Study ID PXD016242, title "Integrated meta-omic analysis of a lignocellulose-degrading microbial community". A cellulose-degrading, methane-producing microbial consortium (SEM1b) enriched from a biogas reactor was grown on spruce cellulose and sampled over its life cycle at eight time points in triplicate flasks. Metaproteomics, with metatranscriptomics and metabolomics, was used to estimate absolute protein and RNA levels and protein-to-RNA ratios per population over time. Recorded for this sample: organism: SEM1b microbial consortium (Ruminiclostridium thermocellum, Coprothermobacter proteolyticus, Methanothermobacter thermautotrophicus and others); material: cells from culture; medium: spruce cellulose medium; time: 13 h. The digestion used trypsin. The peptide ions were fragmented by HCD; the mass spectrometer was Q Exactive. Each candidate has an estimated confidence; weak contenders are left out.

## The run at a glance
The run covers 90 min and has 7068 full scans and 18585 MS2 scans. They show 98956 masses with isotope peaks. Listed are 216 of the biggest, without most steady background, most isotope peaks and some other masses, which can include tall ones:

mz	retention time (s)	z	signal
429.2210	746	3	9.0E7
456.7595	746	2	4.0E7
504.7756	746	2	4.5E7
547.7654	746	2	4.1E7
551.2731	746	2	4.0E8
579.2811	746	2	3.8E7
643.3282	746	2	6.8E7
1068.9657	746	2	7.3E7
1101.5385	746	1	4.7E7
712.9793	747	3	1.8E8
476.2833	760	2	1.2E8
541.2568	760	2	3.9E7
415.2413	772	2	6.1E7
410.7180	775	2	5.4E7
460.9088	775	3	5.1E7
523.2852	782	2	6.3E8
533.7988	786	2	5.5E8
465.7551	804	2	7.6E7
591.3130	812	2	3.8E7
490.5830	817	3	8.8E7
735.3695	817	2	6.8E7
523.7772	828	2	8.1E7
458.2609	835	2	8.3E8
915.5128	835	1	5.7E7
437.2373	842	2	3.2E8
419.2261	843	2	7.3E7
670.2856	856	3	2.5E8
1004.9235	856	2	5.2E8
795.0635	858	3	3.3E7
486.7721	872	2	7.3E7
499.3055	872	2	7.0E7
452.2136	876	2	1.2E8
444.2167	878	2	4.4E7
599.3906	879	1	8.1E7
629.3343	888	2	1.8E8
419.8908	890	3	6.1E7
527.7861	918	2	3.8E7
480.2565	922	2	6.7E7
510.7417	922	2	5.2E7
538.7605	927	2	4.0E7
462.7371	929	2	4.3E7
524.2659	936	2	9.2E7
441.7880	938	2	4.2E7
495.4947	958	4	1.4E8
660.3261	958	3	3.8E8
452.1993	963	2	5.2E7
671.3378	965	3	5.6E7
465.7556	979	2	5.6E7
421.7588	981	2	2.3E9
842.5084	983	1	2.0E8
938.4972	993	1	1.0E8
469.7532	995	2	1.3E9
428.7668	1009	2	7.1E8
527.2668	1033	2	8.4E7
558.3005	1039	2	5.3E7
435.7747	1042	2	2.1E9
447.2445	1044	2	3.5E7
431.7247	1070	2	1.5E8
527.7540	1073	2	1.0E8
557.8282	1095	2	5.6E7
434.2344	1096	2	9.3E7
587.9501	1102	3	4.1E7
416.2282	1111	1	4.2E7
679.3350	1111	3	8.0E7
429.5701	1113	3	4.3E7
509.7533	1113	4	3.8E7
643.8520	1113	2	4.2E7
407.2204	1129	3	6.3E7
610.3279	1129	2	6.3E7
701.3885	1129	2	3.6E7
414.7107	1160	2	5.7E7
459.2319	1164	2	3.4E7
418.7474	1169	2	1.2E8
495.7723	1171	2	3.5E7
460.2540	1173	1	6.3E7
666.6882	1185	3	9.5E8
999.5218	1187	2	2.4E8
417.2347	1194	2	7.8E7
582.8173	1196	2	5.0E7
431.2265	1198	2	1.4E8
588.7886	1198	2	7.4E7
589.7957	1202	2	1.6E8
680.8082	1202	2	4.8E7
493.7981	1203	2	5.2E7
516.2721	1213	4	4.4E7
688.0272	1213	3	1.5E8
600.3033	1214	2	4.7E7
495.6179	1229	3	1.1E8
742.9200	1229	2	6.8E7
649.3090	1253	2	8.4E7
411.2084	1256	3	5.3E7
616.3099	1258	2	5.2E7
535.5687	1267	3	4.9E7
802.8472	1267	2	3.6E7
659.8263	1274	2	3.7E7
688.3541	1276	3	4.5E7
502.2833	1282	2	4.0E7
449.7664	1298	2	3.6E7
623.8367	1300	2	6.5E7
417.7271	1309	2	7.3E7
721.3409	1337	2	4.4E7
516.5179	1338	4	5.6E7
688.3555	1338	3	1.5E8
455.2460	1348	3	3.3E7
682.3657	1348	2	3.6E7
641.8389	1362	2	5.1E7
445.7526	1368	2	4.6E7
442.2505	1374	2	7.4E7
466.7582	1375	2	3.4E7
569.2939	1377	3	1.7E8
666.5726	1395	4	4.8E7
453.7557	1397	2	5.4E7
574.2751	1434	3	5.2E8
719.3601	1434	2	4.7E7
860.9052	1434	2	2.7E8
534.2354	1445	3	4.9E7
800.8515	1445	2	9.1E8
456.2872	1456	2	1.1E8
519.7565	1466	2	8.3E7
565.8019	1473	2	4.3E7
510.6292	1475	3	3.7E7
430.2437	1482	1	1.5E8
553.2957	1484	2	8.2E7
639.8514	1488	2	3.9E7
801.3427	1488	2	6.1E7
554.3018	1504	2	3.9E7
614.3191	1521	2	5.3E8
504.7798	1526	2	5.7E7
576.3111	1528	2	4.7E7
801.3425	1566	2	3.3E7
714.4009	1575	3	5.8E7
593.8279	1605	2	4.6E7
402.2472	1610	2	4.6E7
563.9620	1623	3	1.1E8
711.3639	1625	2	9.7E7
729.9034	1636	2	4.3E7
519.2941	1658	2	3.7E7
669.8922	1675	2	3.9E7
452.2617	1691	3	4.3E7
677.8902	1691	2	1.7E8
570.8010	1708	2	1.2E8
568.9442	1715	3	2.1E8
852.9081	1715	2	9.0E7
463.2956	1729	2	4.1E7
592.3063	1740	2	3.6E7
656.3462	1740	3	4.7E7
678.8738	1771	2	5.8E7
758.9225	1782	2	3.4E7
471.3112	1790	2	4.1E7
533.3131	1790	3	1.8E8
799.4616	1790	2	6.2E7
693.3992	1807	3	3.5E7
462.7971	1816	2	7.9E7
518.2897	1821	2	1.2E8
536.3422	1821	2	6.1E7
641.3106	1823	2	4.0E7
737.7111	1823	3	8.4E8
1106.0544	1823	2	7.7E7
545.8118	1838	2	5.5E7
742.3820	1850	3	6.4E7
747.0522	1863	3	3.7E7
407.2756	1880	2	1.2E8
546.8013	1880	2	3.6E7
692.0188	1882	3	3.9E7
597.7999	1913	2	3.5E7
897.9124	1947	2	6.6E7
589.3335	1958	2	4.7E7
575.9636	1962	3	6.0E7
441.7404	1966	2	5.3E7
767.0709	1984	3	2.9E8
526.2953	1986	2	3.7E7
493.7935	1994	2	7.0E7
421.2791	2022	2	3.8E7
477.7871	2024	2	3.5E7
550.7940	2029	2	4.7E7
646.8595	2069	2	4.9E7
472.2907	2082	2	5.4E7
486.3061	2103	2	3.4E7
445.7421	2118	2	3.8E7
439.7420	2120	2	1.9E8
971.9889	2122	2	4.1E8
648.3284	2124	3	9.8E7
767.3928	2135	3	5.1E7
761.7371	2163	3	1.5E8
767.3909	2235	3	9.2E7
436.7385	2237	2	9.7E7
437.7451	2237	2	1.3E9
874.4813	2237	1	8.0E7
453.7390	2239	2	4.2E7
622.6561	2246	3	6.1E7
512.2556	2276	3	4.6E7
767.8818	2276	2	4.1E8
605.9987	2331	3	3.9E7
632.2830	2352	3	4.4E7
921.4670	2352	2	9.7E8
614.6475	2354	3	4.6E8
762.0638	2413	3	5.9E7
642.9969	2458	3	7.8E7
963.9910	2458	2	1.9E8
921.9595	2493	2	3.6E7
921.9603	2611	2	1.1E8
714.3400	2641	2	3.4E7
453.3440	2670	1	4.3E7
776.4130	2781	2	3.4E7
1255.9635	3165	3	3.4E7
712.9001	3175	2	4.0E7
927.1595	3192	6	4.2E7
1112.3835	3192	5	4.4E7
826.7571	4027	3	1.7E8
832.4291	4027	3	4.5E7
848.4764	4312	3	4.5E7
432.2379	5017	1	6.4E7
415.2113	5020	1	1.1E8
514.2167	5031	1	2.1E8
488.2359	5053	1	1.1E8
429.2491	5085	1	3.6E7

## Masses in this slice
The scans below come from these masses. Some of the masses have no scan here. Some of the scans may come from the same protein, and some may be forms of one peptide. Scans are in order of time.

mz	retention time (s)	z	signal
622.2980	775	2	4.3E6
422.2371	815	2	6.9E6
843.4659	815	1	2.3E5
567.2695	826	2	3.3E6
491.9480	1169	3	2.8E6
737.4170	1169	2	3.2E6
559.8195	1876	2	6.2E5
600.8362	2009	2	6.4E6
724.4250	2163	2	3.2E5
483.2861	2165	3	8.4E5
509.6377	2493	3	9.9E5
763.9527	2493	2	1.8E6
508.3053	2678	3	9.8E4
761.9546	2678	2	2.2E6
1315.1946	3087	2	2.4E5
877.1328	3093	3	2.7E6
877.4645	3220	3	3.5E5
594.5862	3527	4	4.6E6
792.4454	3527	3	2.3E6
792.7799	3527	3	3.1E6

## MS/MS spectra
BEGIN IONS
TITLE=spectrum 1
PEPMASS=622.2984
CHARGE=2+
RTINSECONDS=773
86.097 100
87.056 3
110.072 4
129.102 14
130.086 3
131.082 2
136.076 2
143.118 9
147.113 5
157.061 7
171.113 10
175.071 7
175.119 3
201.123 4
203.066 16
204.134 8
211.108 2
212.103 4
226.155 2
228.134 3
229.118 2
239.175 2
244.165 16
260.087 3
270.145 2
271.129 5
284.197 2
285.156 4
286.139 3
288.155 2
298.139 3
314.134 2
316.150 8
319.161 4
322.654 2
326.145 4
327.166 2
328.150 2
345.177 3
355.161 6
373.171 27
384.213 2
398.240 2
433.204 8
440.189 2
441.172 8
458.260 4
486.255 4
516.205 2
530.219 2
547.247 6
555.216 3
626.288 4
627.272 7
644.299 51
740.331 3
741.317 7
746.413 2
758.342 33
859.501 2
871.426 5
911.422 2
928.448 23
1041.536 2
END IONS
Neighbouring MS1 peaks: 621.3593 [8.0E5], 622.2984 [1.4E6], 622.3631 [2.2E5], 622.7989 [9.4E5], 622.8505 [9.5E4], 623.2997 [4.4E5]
Proposed peptide: SDIGINPNNDGK (very strong)
From: Ribosome-recycling factor (frr, A3DE56, Acetivibrio thermocellus)
What each peak is: 86.097 -> immonium L/I, 644.299 -> y6, 758.342 -> y7, 373.171 -> b4, 928.448 -> y9, 203.066 -> b2, 129.102 -> y1-H2O, 171.113 -> internal IG, 143.118 -> internal IG-CO, 441.172 -> internal PNND, 204.134 -> y2, 316.150 -> b3, 433.204 -> y4, 627.272 -> y6-NH3, 741.317 -> y7-NH3, 175.071 -> a2, 355.161 -> b4-H2O, 547.247 -> y5, 871.426 -> y8, 147.113 -> y1, 486.255 -> b5, 212.103 -> internal NP, 458.260 -> a5, 285.156 -> internal GIN, 201.123 -> internal DI-CO, 326.145 -> internal NPN, 626.288 -> y6-H2O, 319.161 -> y3, 228.134 -> internal IN, 286.139 -> internal DIG, 345.177 -> a4, 87.056 -> immonium N, 130.086 -> y1-NH3, 740.331 -> y7-H2O, 298.139 -> b3-H2O, 911.422 -> y9-NH3, 229.118 -> internal DI, 288.155 -> a3, 530.219 -> y5-NH3, 1041.536 -> y10, 284.197 -> internal IGI, 440.189 -> internal NPNN, 398.240 -> internal IGIN, 322.654 -> y6²⁺

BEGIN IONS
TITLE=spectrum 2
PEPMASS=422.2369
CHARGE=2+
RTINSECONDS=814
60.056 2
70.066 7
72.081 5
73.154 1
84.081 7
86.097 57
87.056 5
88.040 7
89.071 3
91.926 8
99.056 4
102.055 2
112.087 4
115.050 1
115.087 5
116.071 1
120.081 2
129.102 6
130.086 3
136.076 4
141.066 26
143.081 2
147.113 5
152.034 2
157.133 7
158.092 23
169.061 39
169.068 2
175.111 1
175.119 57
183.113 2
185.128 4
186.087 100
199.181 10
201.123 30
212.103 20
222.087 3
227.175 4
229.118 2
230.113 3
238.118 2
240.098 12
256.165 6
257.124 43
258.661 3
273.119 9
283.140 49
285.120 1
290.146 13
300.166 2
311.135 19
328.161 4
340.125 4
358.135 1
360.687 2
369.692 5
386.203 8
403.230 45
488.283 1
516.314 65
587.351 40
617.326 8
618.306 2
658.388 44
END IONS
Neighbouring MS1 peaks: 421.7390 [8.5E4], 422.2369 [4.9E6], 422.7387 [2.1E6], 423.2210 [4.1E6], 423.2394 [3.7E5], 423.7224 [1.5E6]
Proposed peptide: ANAAILDR (very strong)
From: Ribosome-recycling factor (frr, A3DE56, Acetivibrio thermocellus)
What each peak is: 186.087 -> b2, 516.314 -> y4, 86.097 -> immonium L/I, 175.119 -> y1, 403.230 -> y3, 658.388 -> y6, 257.124 -> b3, 587.351 -> y5, 169.061 -> b2-NH3, 201.123 -> internal LD-CO, 158.092 -> a2, 311.135 -> b4-NH3, 290.146 -> y2, 240.098 -> b3-NH3, 199.181 -> internal IL-CO, 273.119 -> y2-NH3, 386.203 -> y3-NH3, 88.040 -> immonium D, 157.133 -> internal AI-CO, 256.165 -> internal AAI, 115.087 -> internal AA-CO, 87.056 -> immonium N, 227.175 -> internal IL, 328.161 -> b4, 112.087 -> immonium R-NH3, 185.128 -> internal AI, 258.661 -> y4²⁺, 300.166 -> a4, 143.081 -> internal AA, 229.118 -> internal LD

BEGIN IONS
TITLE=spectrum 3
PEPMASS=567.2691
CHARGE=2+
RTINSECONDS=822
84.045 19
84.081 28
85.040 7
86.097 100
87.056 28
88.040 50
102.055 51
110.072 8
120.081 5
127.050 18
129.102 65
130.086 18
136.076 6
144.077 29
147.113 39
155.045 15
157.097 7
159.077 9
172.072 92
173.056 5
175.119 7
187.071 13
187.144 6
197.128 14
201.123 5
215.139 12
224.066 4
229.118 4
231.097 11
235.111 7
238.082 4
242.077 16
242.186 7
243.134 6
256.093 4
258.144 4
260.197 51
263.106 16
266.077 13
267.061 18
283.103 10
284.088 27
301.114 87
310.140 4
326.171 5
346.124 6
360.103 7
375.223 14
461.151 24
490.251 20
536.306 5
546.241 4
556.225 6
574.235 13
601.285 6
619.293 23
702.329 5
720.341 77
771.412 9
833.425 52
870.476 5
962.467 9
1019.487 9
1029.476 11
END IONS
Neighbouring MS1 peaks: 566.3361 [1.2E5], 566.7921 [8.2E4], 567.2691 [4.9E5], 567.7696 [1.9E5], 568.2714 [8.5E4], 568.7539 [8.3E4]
Proposed peptide: NGEITEDDLK (very strong)
From: Ribosome-recycling factor (frr, A3DE56, Acetivibrio thermocellus)
What each peak is: 86.097 -> immonium L/I, 172.072 -> b2, 301.114 -> b3, 720.341 -> y6, 129.102 -> y1-H2O, 833.425 -> y7, 260.197 -> y2, 102.055 -> immonium E, 88.040 -> immonium D, 147.113 -> y1, 144.077 -> a2, 84.081 -> immonium K-NH3, 87.056 -> a1, 284.088 -> b3-NH3, 461.151 -> internal TEDD, 619.293 -> y5, 490.251 -> y4, 84.045 -> immonium E-H2O, 130.086 -> y1-NH3, 155.045 -> b2-NH3, 375.223 -> y3, 197.128 -> internal IT-H2O, 187.071 -> internal GE, 215.139 -> internal IT, 231.097 -> internal TE, 283.103 -> b3-H2O, 1019.487 -> y9, 159.077 -> internal GE-CO, 962.467 -> y8, 360.103 -> internal EDD, 242.186 -> y2-H2O, 346.124 -> internal TED, 243.134 -> internal EI, 601.285 -> y5-H2O, 187.144 -> internal IT-CO, 201.123 -> internal DL-CO, 702.329 -> y6-H2O, 229.118 -> internal DL

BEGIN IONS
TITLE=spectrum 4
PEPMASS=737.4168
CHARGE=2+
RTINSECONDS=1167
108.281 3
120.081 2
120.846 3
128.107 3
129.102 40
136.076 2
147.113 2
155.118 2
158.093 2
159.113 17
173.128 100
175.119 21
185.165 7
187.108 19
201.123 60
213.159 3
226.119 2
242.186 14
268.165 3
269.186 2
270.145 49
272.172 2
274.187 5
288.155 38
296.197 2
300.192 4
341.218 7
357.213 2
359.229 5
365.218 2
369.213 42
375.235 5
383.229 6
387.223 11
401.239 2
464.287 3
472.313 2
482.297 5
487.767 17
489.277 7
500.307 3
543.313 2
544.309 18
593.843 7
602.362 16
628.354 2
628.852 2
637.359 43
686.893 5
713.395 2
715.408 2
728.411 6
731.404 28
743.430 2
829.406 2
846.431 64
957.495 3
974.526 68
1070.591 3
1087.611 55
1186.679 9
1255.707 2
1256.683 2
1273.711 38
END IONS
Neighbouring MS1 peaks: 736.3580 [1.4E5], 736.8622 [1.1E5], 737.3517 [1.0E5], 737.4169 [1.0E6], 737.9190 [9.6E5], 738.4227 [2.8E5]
Proposed peptide: TVSVLKDELNTVR (very strong)
From: Ribosome-recycling factor (frr, A3DE56, Acetivibrio thermocellus)
What each peak is: 173.128 -> a2, 974.526 -> y8, 846.431 -> y7, 201.123 -> b2, 1087.611 -> y9, 270.145 -> b3-H2O, 637.359 -> y11²⁺, 369.213 -> b4-H2O, 288.155 -> b3, 1273.711 -> y11, 731.404 -> y6, 175.119 -> y1, 187.108 -> internal VS, 544.309 -> y9²⁺, 159.113 -> internal VS-CO, 487.767 -> y8²⁺, 602.362 -> y5, 242.186 -> internal LK, 387.223 -> b4, 1186.679 -> y10, 593.843 -> y10²⁺, 489.277 -> y4, 185.165 -> internal VL-CO, 728.411 -> p-H2O²⁺, 375.235 -> y3, 686.893 -> y12²⁺, 482.297 -> b5-H2O, 359.229 -> a4, 274.187 -> y2, 300.192 -> internal SVL, 500.307 -> b5, 213.159 -> internal VL, 957.495 -> y8-NH3, 1070.591 -> y9-NH3, 628.852 -> y11-NH3²⁺, 158.093 -> y1-NH3, 1256.683 -> y11-NH3, 713.395 -> y6-H2O, 472.313 -> a5, 1255.707 -> y11-H2O, 829.406 -> y7-NH3, 743.430 -> b7, 628.354 -> y11-H2O²⁺, 357.213 -> internal LKD

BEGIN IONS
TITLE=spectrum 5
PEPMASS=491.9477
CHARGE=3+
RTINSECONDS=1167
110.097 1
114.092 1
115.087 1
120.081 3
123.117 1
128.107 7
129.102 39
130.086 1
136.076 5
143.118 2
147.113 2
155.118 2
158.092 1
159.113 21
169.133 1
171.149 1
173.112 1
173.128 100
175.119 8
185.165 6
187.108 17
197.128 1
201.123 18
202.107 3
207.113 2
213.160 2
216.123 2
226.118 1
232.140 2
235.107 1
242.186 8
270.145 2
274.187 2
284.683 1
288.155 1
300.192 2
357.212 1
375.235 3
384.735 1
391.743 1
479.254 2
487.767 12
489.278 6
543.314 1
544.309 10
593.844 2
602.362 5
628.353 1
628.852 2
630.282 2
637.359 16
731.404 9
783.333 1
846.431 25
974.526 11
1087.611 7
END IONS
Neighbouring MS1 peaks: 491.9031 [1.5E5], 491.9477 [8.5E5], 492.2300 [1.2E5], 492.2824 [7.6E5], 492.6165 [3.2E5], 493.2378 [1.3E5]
The same neutral mass as scan 4, in a different charge state and at about the same time. Shared peaks include that scan's y6, y7, y8, y8²⁺, y9, y9²⁺, y10²⁺ and y11²⁺.
Proposed peptide: TVSVLKDELNTVR (very strong)
From: Ribosome-recycling factor (frr, A3DE56, Acetivibrio thermocellus)
What each peak is: 173.128 -> a2, 846.431 -> y7, 159.113 -> internal VS-CO, 201.123 -> b2, 187.108 -> internal VS, 637.359 -> y11²⁺, 487.767 -> y8²⁺, 974.526 -> y8, 544.309 -> y9²⁺, 731.404 -> y6, 175.119 -> y1, 242.186 -> internal LK, 1087.611 -> y9, 489.278 -> y4, 185.165 -> internal VL-CO, 602.362 -> y5, 375.235 -> y3, 479.254 -> y8-NH3²⁺, 274.187 -> y2, 213.160 -> internal VL, 270.145 -> b3-H2O, 593.844 -> y10²⁺, 628.852 -> y11-NH3²⁺, 300.192 -> internal SVL, 288.155 -> b3, 357.212 -> internal LKD, 158.092 -> y1-NH3, 628.353 -> y11-H2O²⁺

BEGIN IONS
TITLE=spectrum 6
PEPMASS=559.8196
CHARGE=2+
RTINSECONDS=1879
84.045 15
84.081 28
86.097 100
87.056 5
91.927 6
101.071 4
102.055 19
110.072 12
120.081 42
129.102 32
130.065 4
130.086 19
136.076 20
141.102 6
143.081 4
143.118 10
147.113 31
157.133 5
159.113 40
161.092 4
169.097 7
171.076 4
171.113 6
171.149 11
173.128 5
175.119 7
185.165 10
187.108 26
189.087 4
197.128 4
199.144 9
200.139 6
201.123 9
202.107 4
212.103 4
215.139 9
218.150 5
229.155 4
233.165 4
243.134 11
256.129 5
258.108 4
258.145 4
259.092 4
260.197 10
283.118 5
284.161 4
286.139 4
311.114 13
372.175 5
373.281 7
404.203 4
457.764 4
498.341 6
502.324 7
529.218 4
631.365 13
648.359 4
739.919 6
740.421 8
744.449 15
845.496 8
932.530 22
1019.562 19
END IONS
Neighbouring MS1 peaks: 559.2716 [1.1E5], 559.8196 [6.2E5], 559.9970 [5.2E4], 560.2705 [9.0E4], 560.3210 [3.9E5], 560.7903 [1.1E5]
Proposed peptide: VSSTLEELLK (very strong)
From: ANTAR domain protein (Cthe_0203, A3DBW5, Acetivibrio thermocellus)
What each peak is: 86.097 -> immonium L/I, 159.113 -> a2, 129.102 -> y1-H2O, 147.113 -> y1, 84.081 -> immonium K-NH3, 187.108 -> b2, 932.530 -> y8, 1019.562 -> y9, 102.055 -> immonium E, 130.086 -> y1-NH3, 84.045 -> immonium E-H2O, 744.449 -> y6, 631.365 -> y5, 243.134 -> internal LE, 260.197 -> y2, 215.139 -> internal TL, 845.496 -> y7, 373.281 -> y3, 169.097 -> b2-H2O, 502.324 -> y4, 256.129 -> b3-H2O, 372.175 -> internal LEE, 457.764 -> y8-H2O²⁺, 197.128 -> internal TL-H2O, 259.092 -> internal EE, 189.087 -> internal ST, 161.092 -> internal ST-CO, 171.076 -> internal ST-H2O

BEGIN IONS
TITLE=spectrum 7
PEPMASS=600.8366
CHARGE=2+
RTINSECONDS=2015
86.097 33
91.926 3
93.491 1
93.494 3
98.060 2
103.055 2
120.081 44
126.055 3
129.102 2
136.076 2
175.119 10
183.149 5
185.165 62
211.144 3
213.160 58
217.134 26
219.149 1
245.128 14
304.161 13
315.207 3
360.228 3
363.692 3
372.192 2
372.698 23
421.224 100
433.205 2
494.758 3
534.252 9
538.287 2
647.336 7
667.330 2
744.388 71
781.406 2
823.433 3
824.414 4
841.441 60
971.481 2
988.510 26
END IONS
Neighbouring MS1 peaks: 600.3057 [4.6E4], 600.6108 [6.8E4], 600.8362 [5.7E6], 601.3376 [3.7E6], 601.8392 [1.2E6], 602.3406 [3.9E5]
Proposed peptide: LVFPPLTEER (very strong)
From: Ribosome-recycling factor (frr, A3DE56, Acetivibrio thermocellus)
What each peak is: 421.224 -> y7²⁺, 744.388 -> y6, 185.165 -> a2, 841.441 -> y7, 213.160 -> b2, 120.081 -> immonium F, 86.097 -> immonium L/I, 217.134 -> internal FP-CO, 988.510 -> y8, 372.698 -> y6²⁺, 245.128 -> internal FP, 304.161 -> y2, 175.119 -> y1, 534.252 -> y4, 647.336 -> y5, 183.149 -> internal PL-CO, 824.414 -> y7-NH3, 211.144 -> internal PL, 360.228 -> b3, 363.692 -> y6-H2O²⁺, 823.433 -> y7-H2O, 494.758 -> y8²⁺, 538.287 -> internal PPLTE, 667.330 -> internal PPLTEE, 971.481 -> y8-NH3, 433.205 -> y3

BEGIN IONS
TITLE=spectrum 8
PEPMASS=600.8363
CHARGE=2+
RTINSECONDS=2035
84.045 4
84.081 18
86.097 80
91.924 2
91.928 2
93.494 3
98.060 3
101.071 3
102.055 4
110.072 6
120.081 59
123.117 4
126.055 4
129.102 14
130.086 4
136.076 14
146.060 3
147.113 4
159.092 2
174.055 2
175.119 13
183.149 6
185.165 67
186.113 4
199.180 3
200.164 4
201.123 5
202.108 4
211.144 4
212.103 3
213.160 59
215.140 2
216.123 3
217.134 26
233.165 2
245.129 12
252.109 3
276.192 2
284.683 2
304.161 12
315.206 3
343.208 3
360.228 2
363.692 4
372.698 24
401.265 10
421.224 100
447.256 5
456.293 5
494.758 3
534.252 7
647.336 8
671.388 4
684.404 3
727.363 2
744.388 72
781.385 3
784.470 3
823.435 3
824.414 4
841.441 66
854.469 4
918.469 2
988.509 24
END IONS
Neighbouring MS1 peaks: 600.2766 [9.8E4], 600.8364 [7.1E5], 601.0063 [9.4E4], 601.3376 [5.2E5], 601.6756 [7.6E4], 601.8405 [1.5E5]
Same precursor as scan 7 and at about the same time. Shared peaks include scan 7's y4, y5, y6, y6²⁺, y7, y7²⁺, y8 and y8²⁺.
Proposed peptide: LVFPPLTEER (very strong)
From: Ribosome-recycling factor (frr, A3DE56, Acetivibrio thermocellus)
What each peak is: 421.224 -> y7²⁺, 86.097 -> immonium L/I, 744.388 -> y6, 185.165 -> a2, 841.441 -> y7, 120.081 -> immonium F, 213.160 -> b2, 217.134 -> internal FP-CO, 372.698 -> y6²⁺, 988.509 -> y8, 175.119 -> y1, 245.129 -> internal FP, 304.161 -> y2, 647.336 -> y5, 534.252 -> y4, 183.149 -> internal PL-CO, 102.055 -> immonium E, 363.692 -> y6-H2O²⁺, 84.045 -> immonium E-H2O, 211.144 -> internal PL, 824.414 -> y7-NH3, 823.435 -> y7-H2O, 494.758 -> y8²⁺, 215.140 -> internal LT, 360.228 -> b3, 727.363 -> y6-NH3

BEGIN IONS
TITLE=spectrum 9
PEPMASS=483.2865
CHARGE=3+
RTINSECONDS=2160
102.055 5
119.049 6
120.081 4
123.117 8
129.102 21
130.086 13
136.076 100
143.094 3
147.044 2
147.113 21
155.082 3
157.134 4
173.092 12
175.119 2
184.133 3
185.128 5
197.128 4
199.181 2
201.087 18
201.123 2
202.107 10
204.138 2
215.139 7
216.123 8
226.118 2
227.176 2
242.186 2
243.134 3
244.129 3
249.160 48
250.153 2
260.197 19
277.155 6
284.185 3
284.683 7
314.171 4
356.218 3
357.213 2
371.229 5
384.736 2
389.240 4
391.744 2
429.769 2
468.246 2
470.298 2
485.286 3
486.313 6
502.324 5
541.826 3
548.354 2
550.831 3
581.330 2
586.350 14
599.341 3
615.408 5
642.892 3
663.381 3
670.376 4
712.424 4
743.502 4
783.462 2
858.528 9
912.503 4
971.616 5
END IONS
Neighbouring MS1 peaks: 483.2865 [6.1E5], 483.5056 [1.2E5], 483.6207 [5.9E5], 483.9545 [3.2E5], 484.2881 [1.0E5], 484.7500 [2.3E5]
Proposed peptide: YIAEIDKLIEIK (very strong)
From: Ribosome-recycling factor (frr, A3DE56, Acetivibrio thermocellus)
What each peak is: 136.076 -> immonium Y, 249.160 -> a2, 129.102 -> y1-H2O, 147.113 -> y1, 260.197 -> y2, 201.087 -> internal AE, 586.350 -> y10²⁺, 130.086 -> y1-NH3, 173.092 -> internal AE-CO, 858.528 -> y7, 215.139 -> internal EI-CO, 277.155 -> b2, 486.313 -> y8²⁺, 102.055 -> immonium E, 971.616 -> y8, 185.128 -> internal IA, 615.408 -> y5, 371.229 -> y3-H2O, 502.324 -> y4, 743.502 -> y6, 157.134 -> internal IA-CO, 314.171 -> internal IAE, 389.240 -> y3, 243.134 -> internal EI, 244.129 -> internal DK, 356.218 -> internal LIE, 541.826 -> y9-H2O²⁺, 642.892 -> y11²⁺, 550.831 -> y9²⁺, 470.298 -> internal IDKL, 199.181 -> internal LI-CO, 357.213 -> internal IDK, 227.176 -> internal LI, 242.186 -> y2-H2O, 429.769 -> y7²⁺

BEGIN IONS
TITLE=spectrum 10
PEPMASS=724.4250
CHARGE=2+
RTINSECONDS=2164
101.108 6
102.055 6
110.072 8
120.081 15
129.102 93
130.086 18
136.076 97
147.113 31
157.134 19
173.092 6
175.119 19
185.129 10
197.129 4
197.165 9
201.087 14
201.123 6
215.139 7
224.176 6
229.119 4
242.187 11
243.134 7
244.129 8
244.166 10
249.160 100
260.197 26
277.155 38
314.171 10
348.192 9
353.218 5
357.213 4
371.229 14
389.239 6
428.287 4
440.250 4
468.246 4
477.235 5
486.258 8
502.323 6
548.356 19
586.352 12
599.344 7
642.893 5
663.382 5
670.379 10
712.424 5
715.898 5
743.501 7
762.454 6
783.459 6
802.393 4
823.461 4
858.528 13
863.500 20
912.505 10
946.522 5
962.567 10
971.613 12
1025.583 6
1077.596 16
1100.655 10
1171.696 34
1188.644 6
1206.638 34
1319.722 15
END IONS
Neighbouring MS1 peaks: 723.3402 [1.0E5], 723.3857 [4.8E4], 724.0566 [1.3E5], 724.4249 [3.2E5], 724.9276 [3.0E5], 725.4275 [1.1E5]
Same neutral mass as scan 9, at another charge and at about the same time. Recurring here: that scan's y2, y3, y4, y6, y7, y8, y10²⁺ and y11²⁺.
Proposed peptide: YIAEIDKLIEIK (very strong)
From: Ribosome-recycling factor (frr, A3DE56, Acetivibrio thermocellus)
What each peak is: 249.160 -> a2, 136.076 -> immonium Y, 129.102 -> y1-H2O, 277.155 -> b2, 1171.696 -> y10, 147.113 -> y1, 260.197 -> y2, 157.134 -> internal IA-CO, 130.086 -> y1-NH3, 201.087 -> internal AE, 371.229 -> y3-H2O, 858.528 -> y7, 586.352 -> y10²⁺, 971.613 -> y8, 185.129 -> internal IA, 1100.655 -> y9, 314.171 -> internal IAE, 348.192 -> b3, 244.129 -> internal DK, 243.134 -> internal EI, 743.501 -> y6, 215.139 -> internal EI-CO, 389.239 -> y3, 1188.644 -> b10, 173.092 -> internal AE-CO, 502.323 -> y4, 201.123 -> internal ID-CO, 102.055 -> immonium E, 101.108 -> immonium K, 642.893 -> y11²⁺, 946.522 -> b8, 477.235 -> b4, 357.213 -> internal IDK, 229.119 -> internal ID
Further peaks fit a co-eluting peptide: KLEDVTVDFLIR/2 at m/z 724.41, with 175.119 -> y1, 242.187 -> b2, 486.258 -> b4, 548.356 -> y4, 663.382 -> y5, 762.454 -> y6, 863.500 -> y7, 962.567 -> y8, 1077.596 -> y9, 1206.638 -> y10, 1319.722 -> y11

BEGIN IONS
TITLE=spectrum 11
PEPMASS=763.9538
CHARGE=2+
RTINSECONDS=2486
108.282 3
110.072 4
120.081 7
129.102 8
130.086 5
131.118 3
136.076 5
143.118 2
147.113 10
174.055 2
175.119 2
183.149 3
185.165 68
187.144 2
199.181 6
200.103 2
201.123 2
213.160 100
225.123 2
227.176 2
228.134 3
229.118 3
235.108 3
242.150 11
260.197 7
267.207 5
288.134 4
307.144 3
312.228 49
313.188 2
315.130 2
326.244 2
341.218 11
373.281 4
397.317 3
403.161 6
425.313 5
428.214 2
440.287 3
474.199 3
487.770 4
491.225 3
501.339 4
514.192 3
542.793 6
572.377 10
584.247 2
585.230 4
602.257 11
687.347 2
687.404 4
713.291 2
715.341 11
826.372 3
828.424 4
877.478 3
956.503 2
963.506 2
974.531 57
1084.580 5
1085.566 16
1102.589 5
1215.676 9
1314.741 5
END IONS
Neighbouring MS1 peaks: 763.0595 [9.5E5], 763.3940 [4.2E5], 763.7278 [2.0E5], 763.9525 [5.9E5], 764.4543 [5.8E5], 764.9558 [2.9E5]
Proposed peptide: VIVIQPW[Trp->Kynurenin]DAQILK (strong)
From: Ribosome-recycling factor (frr, A3DE56, Acetivibrio thermocellus)
What each peak is: 213.160 -> b2, 185.165 -> a2, 974.531 -> y8, 312.228 -> b3, 1085.566 -> y9-NH3, 242.150 -> internal IQ, 715.341 -> internal PW[Trp->Kynurenin]DAQI, 341.218 -> internal VIQ, 602.257 -> internal PW[Trp->Kynurenin]DAQ, 147.113 -> y1, 572.377 -> y5, 1215.676 -> y10, 129.102 -> y1-H2O, 260.197 -> y2, 542.793 -> y9-H2O²⁺, 199.181 -> internal IL-CO, 403.161 -> internal PW[Trp->Kynurenin]D, 1084.580 -> y9-H2O, 425.313 -> b4, 1102.589 -> y9, 130.086 -> y1-NH3, 1314.741 -> y11, 501.339 -> y4, 288.134 -> internal PW[Trp->Kynurenin], 373.281 -> y3, 687.404 -> y6, 487.770 -> y8²⁺, 474.199 -> internal PW[Trp->Kynurenin]DA, 397.317 -> a4, 877.478 -> y7, 326.244 -> internal IVI, 227.176 -> internal IL, 200.103 -> internal AQ, 428.214 -> internal DAQI, 313.188 -> internal AQI, 315.130 -> internal DAQ

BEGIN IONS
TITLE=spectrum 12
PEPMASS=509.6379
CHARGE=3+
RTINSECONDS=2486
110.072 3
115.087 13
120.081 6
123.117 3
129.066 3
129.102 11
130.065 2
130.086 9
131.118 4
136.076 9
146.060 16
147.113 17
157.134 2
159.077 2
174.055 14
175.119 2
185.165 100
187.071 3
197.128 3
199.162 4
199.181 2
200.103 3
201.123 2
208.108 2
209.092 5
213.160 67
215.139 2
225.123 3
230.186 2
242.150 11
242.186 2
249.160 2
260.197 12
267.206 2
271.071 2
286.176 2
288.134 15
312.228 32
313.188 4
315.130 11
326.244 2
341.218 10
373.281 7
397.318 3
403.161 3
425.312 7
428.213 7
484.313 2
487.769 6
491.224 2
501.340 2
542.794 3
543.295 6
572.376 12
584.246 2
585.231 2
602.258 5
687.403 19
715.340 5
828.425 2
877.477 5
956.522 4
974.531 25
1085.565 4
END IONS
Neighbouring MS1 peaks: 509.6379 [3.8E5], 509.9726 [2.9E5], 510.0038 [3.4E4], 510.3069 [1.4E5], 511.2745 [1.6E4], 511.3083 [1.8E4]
The same neutral mass as scan 11, at another charge and at about the same time. Recurring here: scan 11's y2, y3, y4, y5, y6, y7, y8 and y8²⁺.
Proposed peptide: VIVIQPW[Trp->Kynurenin]DAQILK (strong)
From: Ribosome-recycling factor (frr, A3DE56, Acetivibrio thermocellus)
What each peak is: 185.165 -> a2, 213.160 -> b2, 312.228 -> b3, 974.531 -> y8, 687.403 -> y6, 147.113 -> y1, 288.134 -> internal PW[Trp->Kynurenin], 572.376 -> y5, 260.197 -> y2, 315.130 -> internal DAQ, 129.102 -> y1-H2O, 242.150 -> internal IQ, 341.218 -> internal VIQ, 130.086 -> y1-NH3, 425.312 -> b4, 373.281 -> y3, 428.213 -> internal DAQI, 487.769 -> y8²⁺, 715.340 -> internal PW[Trp->Kynurenin]DAQI, 877.477 -> y7, 602.258 -> internal PW[Trp->Kynurenin]DAQ, 956.522 -> y8-H2O, 1085.565 -> y9-NH3, 313.188 -> internal AQI, 187.071 -> internal DA, 542.794 -> y9-H2O²⁺, 403.161 -> internal PW[Trp->Kynurenin]D, 200.103 -> internal AQ, 397.318 -> a4, 501.340 -> y4, 484.313 -> y4-NH3, 159.077 -> internal DA-CO, 326.244 -> internal IVI, 242.186 -> y2-H2O

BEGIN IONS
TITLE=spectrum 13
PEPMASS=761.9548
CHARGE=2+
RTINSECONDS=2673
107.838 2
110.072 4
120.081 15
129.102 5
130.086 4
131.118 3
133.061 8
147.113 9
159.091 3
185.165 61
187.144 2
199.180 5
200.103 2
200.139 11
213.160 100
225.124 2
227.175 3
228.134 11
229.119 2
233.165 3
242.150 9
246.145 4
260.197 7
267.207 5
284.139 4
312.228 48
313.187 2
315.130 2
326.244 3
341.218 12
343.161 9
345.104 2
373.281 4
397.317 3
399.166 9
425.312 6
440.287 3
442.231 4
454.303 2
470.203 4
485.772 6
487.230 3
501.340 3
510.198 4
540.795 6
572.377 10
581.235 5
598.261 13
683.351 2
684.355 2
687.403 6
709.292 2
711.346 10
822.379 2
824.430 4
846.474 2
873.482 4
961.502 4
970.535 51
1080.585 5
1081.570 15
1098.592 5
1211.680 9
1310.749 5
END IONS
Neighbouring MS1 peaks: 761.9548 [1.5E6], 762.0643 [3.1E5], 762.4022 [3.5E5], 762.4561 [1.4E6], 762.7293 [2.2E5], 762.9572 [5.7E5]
Relative to scan 12, the neutral mass is about 4.00 Da lighter. Shared peaks include scan 12's b3, b4, y1, y2, y3, y4, y5 and y6. Moved by the same mass, divided by the ion's charge: scan 12's y7 to 873.482, y8 to 970.535, y8²⁺ to 485.772.
Proposed peptide: VIVIQPWDAQILK (very strong)
From: Ribosome-recycling factor (frr, A3DE56, Acetivibrio thermocellus)
What each peak is: 213.160 -> b2, 185.165 -> a2, 970.535 -> y8, 312.228 -> b3, 1081.570 -> y9-NH3, 598.261 -> internal PWDAQ, 341.218 -> internal VIQ, 711.346 -> internal PWDAQI, 572.377 -> y5, 242.150 -> internal IQ, 1211.680 -> y10, 399.166 -> internal PWD, 147.113 -> y1, 260.197 -> y2, 687.403 -> y6, 425.312 -> b4, 485.772 -> y8²⁺, 540.795 -> y9-H2O²⁺, 199.180 -> internal IL-CO, 1080.585 -> y9-H2O, 129.102 -> y1-H2O, 1310.749 -> y11, 1098.592 -> y9, 470.203 -> internal PWDA, 873.482 -> y7, 130.086 -> y1-NH3, 373.281 -> y3, 284.139 -> internal PW, 501.340 -> y4, 159.091 -> immonium W, 397.317 -> a4, 326.244 -> internal IVI, 227.175 -> internal IL, 454.303 -> internal IVIQ, 200.103 -> internal AQ, 315.130 -> internal DAQ, 313.187 -> internal AQI

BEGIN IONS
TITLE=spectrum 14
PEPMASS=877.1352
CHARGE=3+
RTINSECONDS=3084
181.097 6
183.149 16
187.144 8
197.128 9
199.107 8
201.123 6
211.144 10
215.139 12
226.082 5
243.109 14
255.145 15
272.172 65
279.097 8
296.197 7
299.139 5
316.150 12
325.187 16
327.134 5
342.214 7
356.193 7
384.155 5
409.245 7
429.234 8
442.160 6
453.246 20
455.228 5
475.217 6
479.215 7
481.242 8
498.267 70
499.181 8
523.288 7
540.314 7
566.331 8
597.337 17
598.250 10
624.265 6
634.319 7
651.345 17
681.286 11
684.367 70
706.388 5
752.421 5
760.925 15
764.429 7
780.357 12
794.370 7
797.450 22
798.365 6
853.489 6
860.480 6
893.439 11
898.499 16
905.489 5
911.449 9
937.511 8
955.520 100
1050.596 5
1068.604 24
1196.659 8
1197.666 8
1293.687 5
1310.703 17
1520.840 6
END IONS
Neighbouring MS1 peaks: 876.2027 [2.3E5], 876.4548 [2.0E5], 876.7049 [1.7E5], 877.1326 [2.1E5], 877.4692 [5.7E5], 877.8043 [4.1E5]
Proposed peptide: ITVDYYGVPTPINQLGTISVPEPR (very strong)
From: Ribosome-recycling factor (frr, A3DE56, Acetivibrio thermocellus)
What each peak is: 955.520 -> y9, 684.367 -> y6, 498.267 -> y4, 272.172 -> y2, 1068.604 -> y10, 797.450 -> y7, 453.246 -> internal PINQ, 651.345 -> internal PTPINQ, 1310.703 -> y12, 597.337 -> y5, 325.187 -> internal PIN, 898.499 -> y8, 183.149 -> internal PI-CO, 255.145 -> y2-NH3, 760.925 -> y14²⁺, 243.109 -> internal NQ, 215.139 -> b2, 316.150 -> internal TVD, 893.439 -> b8-H2O, 211.144 -> internal PI, 197.128 -> b2-H2O, 911.449 -> b8, 566.331 -> internal PINQL, 481.242 -> y4-NH3, 937.511 -> y9-H2O, 187.144 -> a2, 199.107 -> internal PT, 429.234 -> b4, 279.097 -> internal DY, 499.181 -> internal DYYG, 1197.666 -> y11 M+1, 1196.659 -> y11, 479.215 -> internal TVDY, 794.370 -> b7-H2O, 409.245 -> internal PTPI, 523.288 -> internal PTPIN, 296.197 -> b3-H2O, 356.193 -> internal INQ, 442.160 -> internal DYY, 1520.840 -> y14, 201.123 -> internal TV, 181.097 -> internal PT-H2O, 327.134 -> internal YY, 299.139 -> internal YY-CO, 1050.596 -> y10-H2O, 1293.687 -> y12-NH3, 384.155 -> internal YYG

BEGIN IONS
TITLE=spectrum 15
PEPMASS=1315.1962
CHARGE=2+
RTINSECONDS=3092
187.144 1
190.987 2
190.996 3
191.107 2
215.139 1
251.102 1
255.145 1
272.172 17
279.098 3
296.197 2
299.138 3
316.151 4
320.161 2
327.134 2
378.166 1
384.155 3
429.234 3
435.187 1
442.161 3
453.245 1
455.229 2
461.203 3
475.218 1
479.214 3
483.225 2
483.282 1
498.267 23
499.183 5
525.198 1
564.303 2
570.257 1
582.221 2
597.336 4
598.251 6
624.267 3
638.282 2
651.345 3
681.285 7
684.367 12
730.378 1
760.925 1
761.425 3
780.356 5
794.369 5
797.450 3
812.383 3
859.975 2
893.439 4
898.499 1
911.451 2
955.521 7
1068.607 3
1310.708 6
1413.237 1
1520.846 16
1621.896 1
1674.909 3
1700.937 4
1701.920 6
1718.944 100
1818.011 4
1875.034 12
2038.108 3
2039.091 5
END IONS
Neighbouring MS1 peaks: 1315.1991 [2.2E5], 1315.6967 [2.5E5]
The same neutral mass as scan 14, in a different charge state and at about the same time. Shared peaks include that scan's y6, y7, y8, y9, y10, y12, y14 and y14²⁺.
Proposed peptide: ITVDYYGVPTPINQLGTISVPEPR (very strong)
From: Ribosome-recycling factor (frr, A3DE56, Acetivibrio thermocellus)
What each peak is: 1718.944 -> y16, 498.267 -> y4, 272.172 -> y2, 1520.846 -> y14, 1875.034 -> y18, 684.367 -> y6, 955.521 -> y9, 1701.920 -> y16-NH3, 1310.708 -> y12, 499.183 -> internal DYYG, 794.369 -> b7-H2O, 316.151 -> internal TVD, 1700.937 -> y16-H2O, 893.439 -> b8-H2O, 1818.011 -> y17, 597.336 -> y5, 384.155 -> internal YYG, 429.234 -> b4, 1068.607 -> y10, 442.161 -> internal DYY, 812.383 -> b7, 279.098 -> internal DY, 797.450 -> y7, 651.345 -> internal PTPINQ, 299.138 -> internal YY-CO, 2038.108 -> y19, 479.214 -> internal TVDY, 483.225 -> internal YYGV, 911.451 -> b8, 859.975 -> y16²⁺, 296.197 -> b3-H2O, 327.134 -> internal YY, 320.161 -> internal YGV, 255.145 -> y2-NH3, 1621.896 -> y15, 898.499 -> y8, 453.245 -> internal PINQ, 215.139 -> b2, 251.102 -> internal DY-CO, 187.144 -> a2, 760.925 -> y14²⁺, 378.166 -> internal VDY

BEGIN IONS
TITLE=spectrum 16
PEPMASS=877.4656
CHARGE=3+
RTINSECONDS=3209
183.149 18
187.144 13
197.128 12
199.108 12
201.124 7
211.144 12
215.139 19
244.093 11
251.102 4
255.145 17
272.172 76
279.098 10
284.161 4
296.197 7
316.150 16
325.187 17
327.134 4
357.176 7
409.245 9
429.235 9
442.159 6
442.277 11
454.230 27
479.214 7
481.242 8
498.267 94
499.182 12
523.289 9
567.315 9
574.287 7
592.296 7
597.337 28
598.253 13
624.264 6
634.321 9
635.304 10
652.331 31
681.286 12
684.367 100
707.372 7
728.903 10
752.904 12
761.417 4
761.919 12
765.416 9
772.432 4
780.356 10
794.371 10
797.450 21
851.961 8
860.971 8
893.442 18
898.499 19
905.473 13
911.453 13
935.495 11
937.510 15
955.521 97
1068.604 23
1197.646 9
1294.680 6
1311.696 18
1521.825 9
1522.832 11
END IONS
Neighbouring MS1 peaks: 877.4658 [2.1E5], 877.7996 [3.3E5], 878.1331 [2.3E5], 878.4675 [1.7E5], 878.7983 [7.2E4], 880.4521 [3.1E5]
Relative to scan 14, the neutral mass is about 0.99 Da heavier. Shared peaks include scan 14's y2, y4, y5, y6, y7, y8, y9 and y10. Shifted by that mass, divided by the ion's charge: scan 14's y11 to 1197.646, y12 to 1311.696, y14 to 1521.825, y14²⁺ to 761.417.
Proposed peptide: ITVDYYGVPTPINQ[Deamidated]LGTISVPEPR (strong)
From: Ribosome-recycling factor (frr, A3DE56, Acetivibrio thermocellus)
What each peak is: 684.367 -> y6, 955.521 -> y9, 498.267 -> y4, 272.172 -> y2, 652.331 -> internal PTPINQ[Deamidated], 597.337 -> y5, 454.230 -> internal PINQ[Deamidated], 1068.604 -> y10, 797.450 -> y7, 215.139 -> b2, 898.499 -> y8, 1311.696 -> y12, 893.442 -> b8-H2O, 183.149 -> internal PI-CO, 255.145 -> y2-NH3, 325.187 -> internal PIN, 316.150 -> internal TVD, 937.510 -> y9-H2O, 911.453 -> b8, 187.144 -> a2, 197.128 -> b2-H2O, 752.904 -> y14-NH3²⁺, 211.144 -> internal PI, 199.108 -> internal PT, 499.182 -> internal DYYG, 1522.832 -> y14 M+1, 244.093 -> internal NQ[Deamidated], 794.371 -> b7-H2O, 279.098 -> internal DY, 429.235 -> b4, 1521.825 -> y14, 523.289 -> internal PTPIN, 567.315 -> internal PINQ[Deamidated]L, 409.245 -> internal PTPI, 1197.646 -> y11, 481.242 -> y4-NH3, 851.961 -> y16-NH3²⁺, 479.214 -> internal TVDY, 201.124 -> internal TV, 592.296 -> b5, 357.176 -> internal INQ[Deamidated], 574.287 -> b5-H2O, 296.197 -> b3-H2O, 442.159 -> internal DYY, 251.102 -> internal DY-CO, 761.417 -> y14²⁺, 327.134 -> internal YY, 284.161 -> internal SVP

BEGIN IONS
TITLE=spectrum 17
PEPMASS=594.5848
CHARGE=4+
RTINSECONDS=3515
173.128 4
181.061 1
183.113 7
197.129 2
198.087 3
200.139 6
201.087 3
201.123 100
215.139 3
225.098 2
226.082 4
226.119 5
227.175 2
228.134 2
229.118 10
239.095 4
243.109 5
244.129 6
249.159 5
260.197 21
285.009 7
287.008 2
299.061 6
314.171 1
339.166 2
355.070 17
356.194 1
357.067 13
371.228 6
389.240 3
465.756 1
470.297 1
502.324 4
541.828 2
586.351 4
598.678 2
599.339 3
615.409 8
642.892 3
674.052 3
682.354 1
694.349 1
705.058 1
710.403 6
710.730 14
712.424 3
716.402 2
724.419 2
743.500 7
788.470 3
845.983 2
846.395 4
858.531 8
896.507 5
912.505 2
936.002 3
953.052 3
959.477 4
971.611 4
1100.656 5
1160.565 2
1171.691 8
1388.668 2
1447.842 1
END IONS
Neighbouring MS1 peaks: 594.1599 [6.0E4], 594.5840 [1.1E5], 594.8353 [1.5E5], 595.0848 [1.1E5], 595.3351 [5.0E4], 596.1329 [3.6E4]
Relative to scan 9, the neutral mass is about 927.47 Da heavier. Shared peaks include that scan's y3, y4, y5, y6, y7, y8, y10²⁺ and y11²⁺.
Proposed peptide: DIQNLTDKYIAEIDKLIEIK (very strong)
From: Ribosome-recycling factor (frr, A3DE56, Acetivibrio thermocellus)
What each peak is: 201.123 -> a2, 260.197 -> y2, 229.118 -> b2, 858.531 -> y7, 1171.691 -> y10, 615.409 -> y5, 743.500 -> y6, 244.129 -> internal DK, 371.228 -> y3-H2O, 200.139 -> internal NL-CO, 896.507 -> y15²⁺, 1100.656 -> y9, 243.109 -> internal QN, 586.351 -> y10²⁺, 971.611 -> y8, 502.324 -> y4, 201.087 -> internal AE, 389.240 -> y3, 953.052 -> y16²⁺, 642.892 -> y11²⁺, 788.470 -> y13²⁺, 215.139 -> internal LT, 197.129 -> internal LT-H2O, 227.175 -> internal LI, 228.134 -> internal NL, 716.402 -> y18³⁺, 541.828 -> y9-H2O²⁺, 724.419 -> y12²⁺, 845.983 -> y14²⁺, 339.166 -> b3-H2O, 356.194 -> internal IQN, 314.171 -> internal IAE, 470.297 -> internal IDKL, 1447.842 -> y12

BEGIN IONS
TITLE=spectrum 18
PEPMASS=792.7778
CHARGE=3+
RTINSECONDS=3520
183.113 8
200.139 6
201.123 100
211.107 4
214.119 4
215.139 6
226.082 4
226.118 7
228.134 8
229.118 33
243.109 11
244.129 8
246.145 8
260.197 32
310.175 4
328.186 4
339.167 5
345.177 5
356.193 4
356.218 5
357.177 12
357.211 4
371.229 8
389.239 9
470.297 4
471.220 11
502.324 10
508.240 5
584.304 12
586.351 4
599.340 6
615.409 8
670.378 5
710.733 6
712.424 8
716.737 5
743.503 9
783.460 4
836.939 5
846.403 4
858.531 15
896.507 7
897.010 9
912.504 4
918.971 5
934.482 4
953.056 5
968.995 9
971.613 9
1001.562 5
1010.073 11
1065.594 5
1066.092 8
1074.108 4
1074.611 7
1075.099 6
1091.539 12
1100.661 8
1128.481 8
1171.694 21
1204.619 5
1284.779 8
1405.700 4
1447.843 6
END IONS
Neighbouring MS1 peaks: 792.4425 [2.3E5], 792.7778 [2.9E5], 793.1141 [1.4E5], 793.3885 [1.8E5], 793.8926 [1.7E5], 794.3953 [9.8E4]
Proposed peptide: DIQNLTDKYIAEIDKLIEIK with an M+1 precursor (very strong)
From: Ribosome-recycling factor (frr, A3DE56, Acetivibrio thermocellus)
What each peak is: 201.123 -> a2, 229.118 -> b2, 260.197 -> y2, 1171.694 -> y10, 858.531 -> y7, 1091.539 -> b9, 357.177 -> b3, 584.304 -> b5, 243.109 -> internal QN, 471.220 -> b4, 1010.073 -> y17²⁺, 502.324 -> y4, 897.010 -> y15²⁺ M+1, 971.613 -> y8, 389.239 -> y3, 743.503 -> y6, 371.229 -> y3-H2O, 244.129 -> internal DK, 615.409 -> y5, 1284.779 -> y11, 1066.092 -> y18-NH3²⁺ M+1, 1100.661 -> y9, 228.134 -> internal NL, 896.507 -> y15²⁺, 1074.611 -> y18²⁺ M+1, 200.139 -> internal NL-CO, 1447.843 -> y12, 215.139 -> internal LT, 1065.594 -> y18-NH3²⁺, 339.167 -> b3-H2O, 1204.619 -> b10, 508.240 -> internal TDKY, 356.218 -> internal LIE, 953.056 -> y16²⁺, 345.177 -> internal TDK, 1001.562 -> y17-NH3²⁺, 470.297 -> internal IDKL, 357.211 -> internal IDK, 211.107 -> b2-H2O, 356.193 -> internal IQN, 586.351 -> y10²⁺, 1074.108 -> y18²⁺

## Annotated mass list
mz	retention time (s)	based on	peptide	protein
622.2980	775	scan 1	SDIGINPNNDGK	frr
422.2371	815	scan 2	ANAAILDR	frr
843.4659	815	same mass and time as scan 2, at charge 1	ANAAILDR	frr
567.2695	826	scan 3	NGEITEDDLK	frr
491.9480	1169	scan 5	TVSVLKDELNTVR	frr
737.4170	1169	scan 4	TVSVLKDELNTVR	frr
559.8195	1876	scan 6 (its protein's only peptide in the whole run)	VSSTLEELLK	ANTAR domain protein (A3DBW5) (rests on one peptide)
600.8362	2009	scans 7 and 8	LVFPPLTEER	frr
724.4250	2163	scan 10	YIAEIDKLIEIK	frr
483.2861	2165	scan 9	YIAEIDKLIEIK	frr
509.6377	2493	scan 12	VIVIQPW[Trp->Kynurenin]DAQILK	frr
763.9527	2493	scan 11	VIVIQPW[Trp->Kynurenin]DAQILK	frr
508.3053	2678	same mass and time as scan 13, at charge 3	VIVIQPWDAQILK	frr
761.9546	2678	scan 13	VIVIQPWDAQILK	frr
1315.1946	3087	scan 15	ITVDYYGVPTPINQLGTISVPEPR	frr
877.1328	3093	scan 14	ITVDYYGVPTPINQLGTISVPEPR	frr
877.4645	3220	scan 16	ITVDYYGVPTPINQ[Deamidated]LGTISVPEPR	frr
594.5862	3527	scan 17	DIQNLTDKYIAEIDKLIEIK	frr
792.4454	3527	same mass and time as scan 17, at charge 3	DIQNLTDKYIAEIDKLIEIK	frr
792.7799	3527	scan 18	DIQNLTDKYIAEIDKLIEIK with an M+1 precursor	frr

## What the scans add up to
- Scans 1, 2, 3, 4, 5, 7, 8, 9, 10, 11, 12, 13, 14, 15, 16, 17 and 18: 9 peptides of Ribosome-recycling factor (frr, A3DE56, Acetivibrio thermocellus). These scans cover residues 14-26, 30-74, 83-94, 98-107, 143-152 and 157-176 of its 183 residues.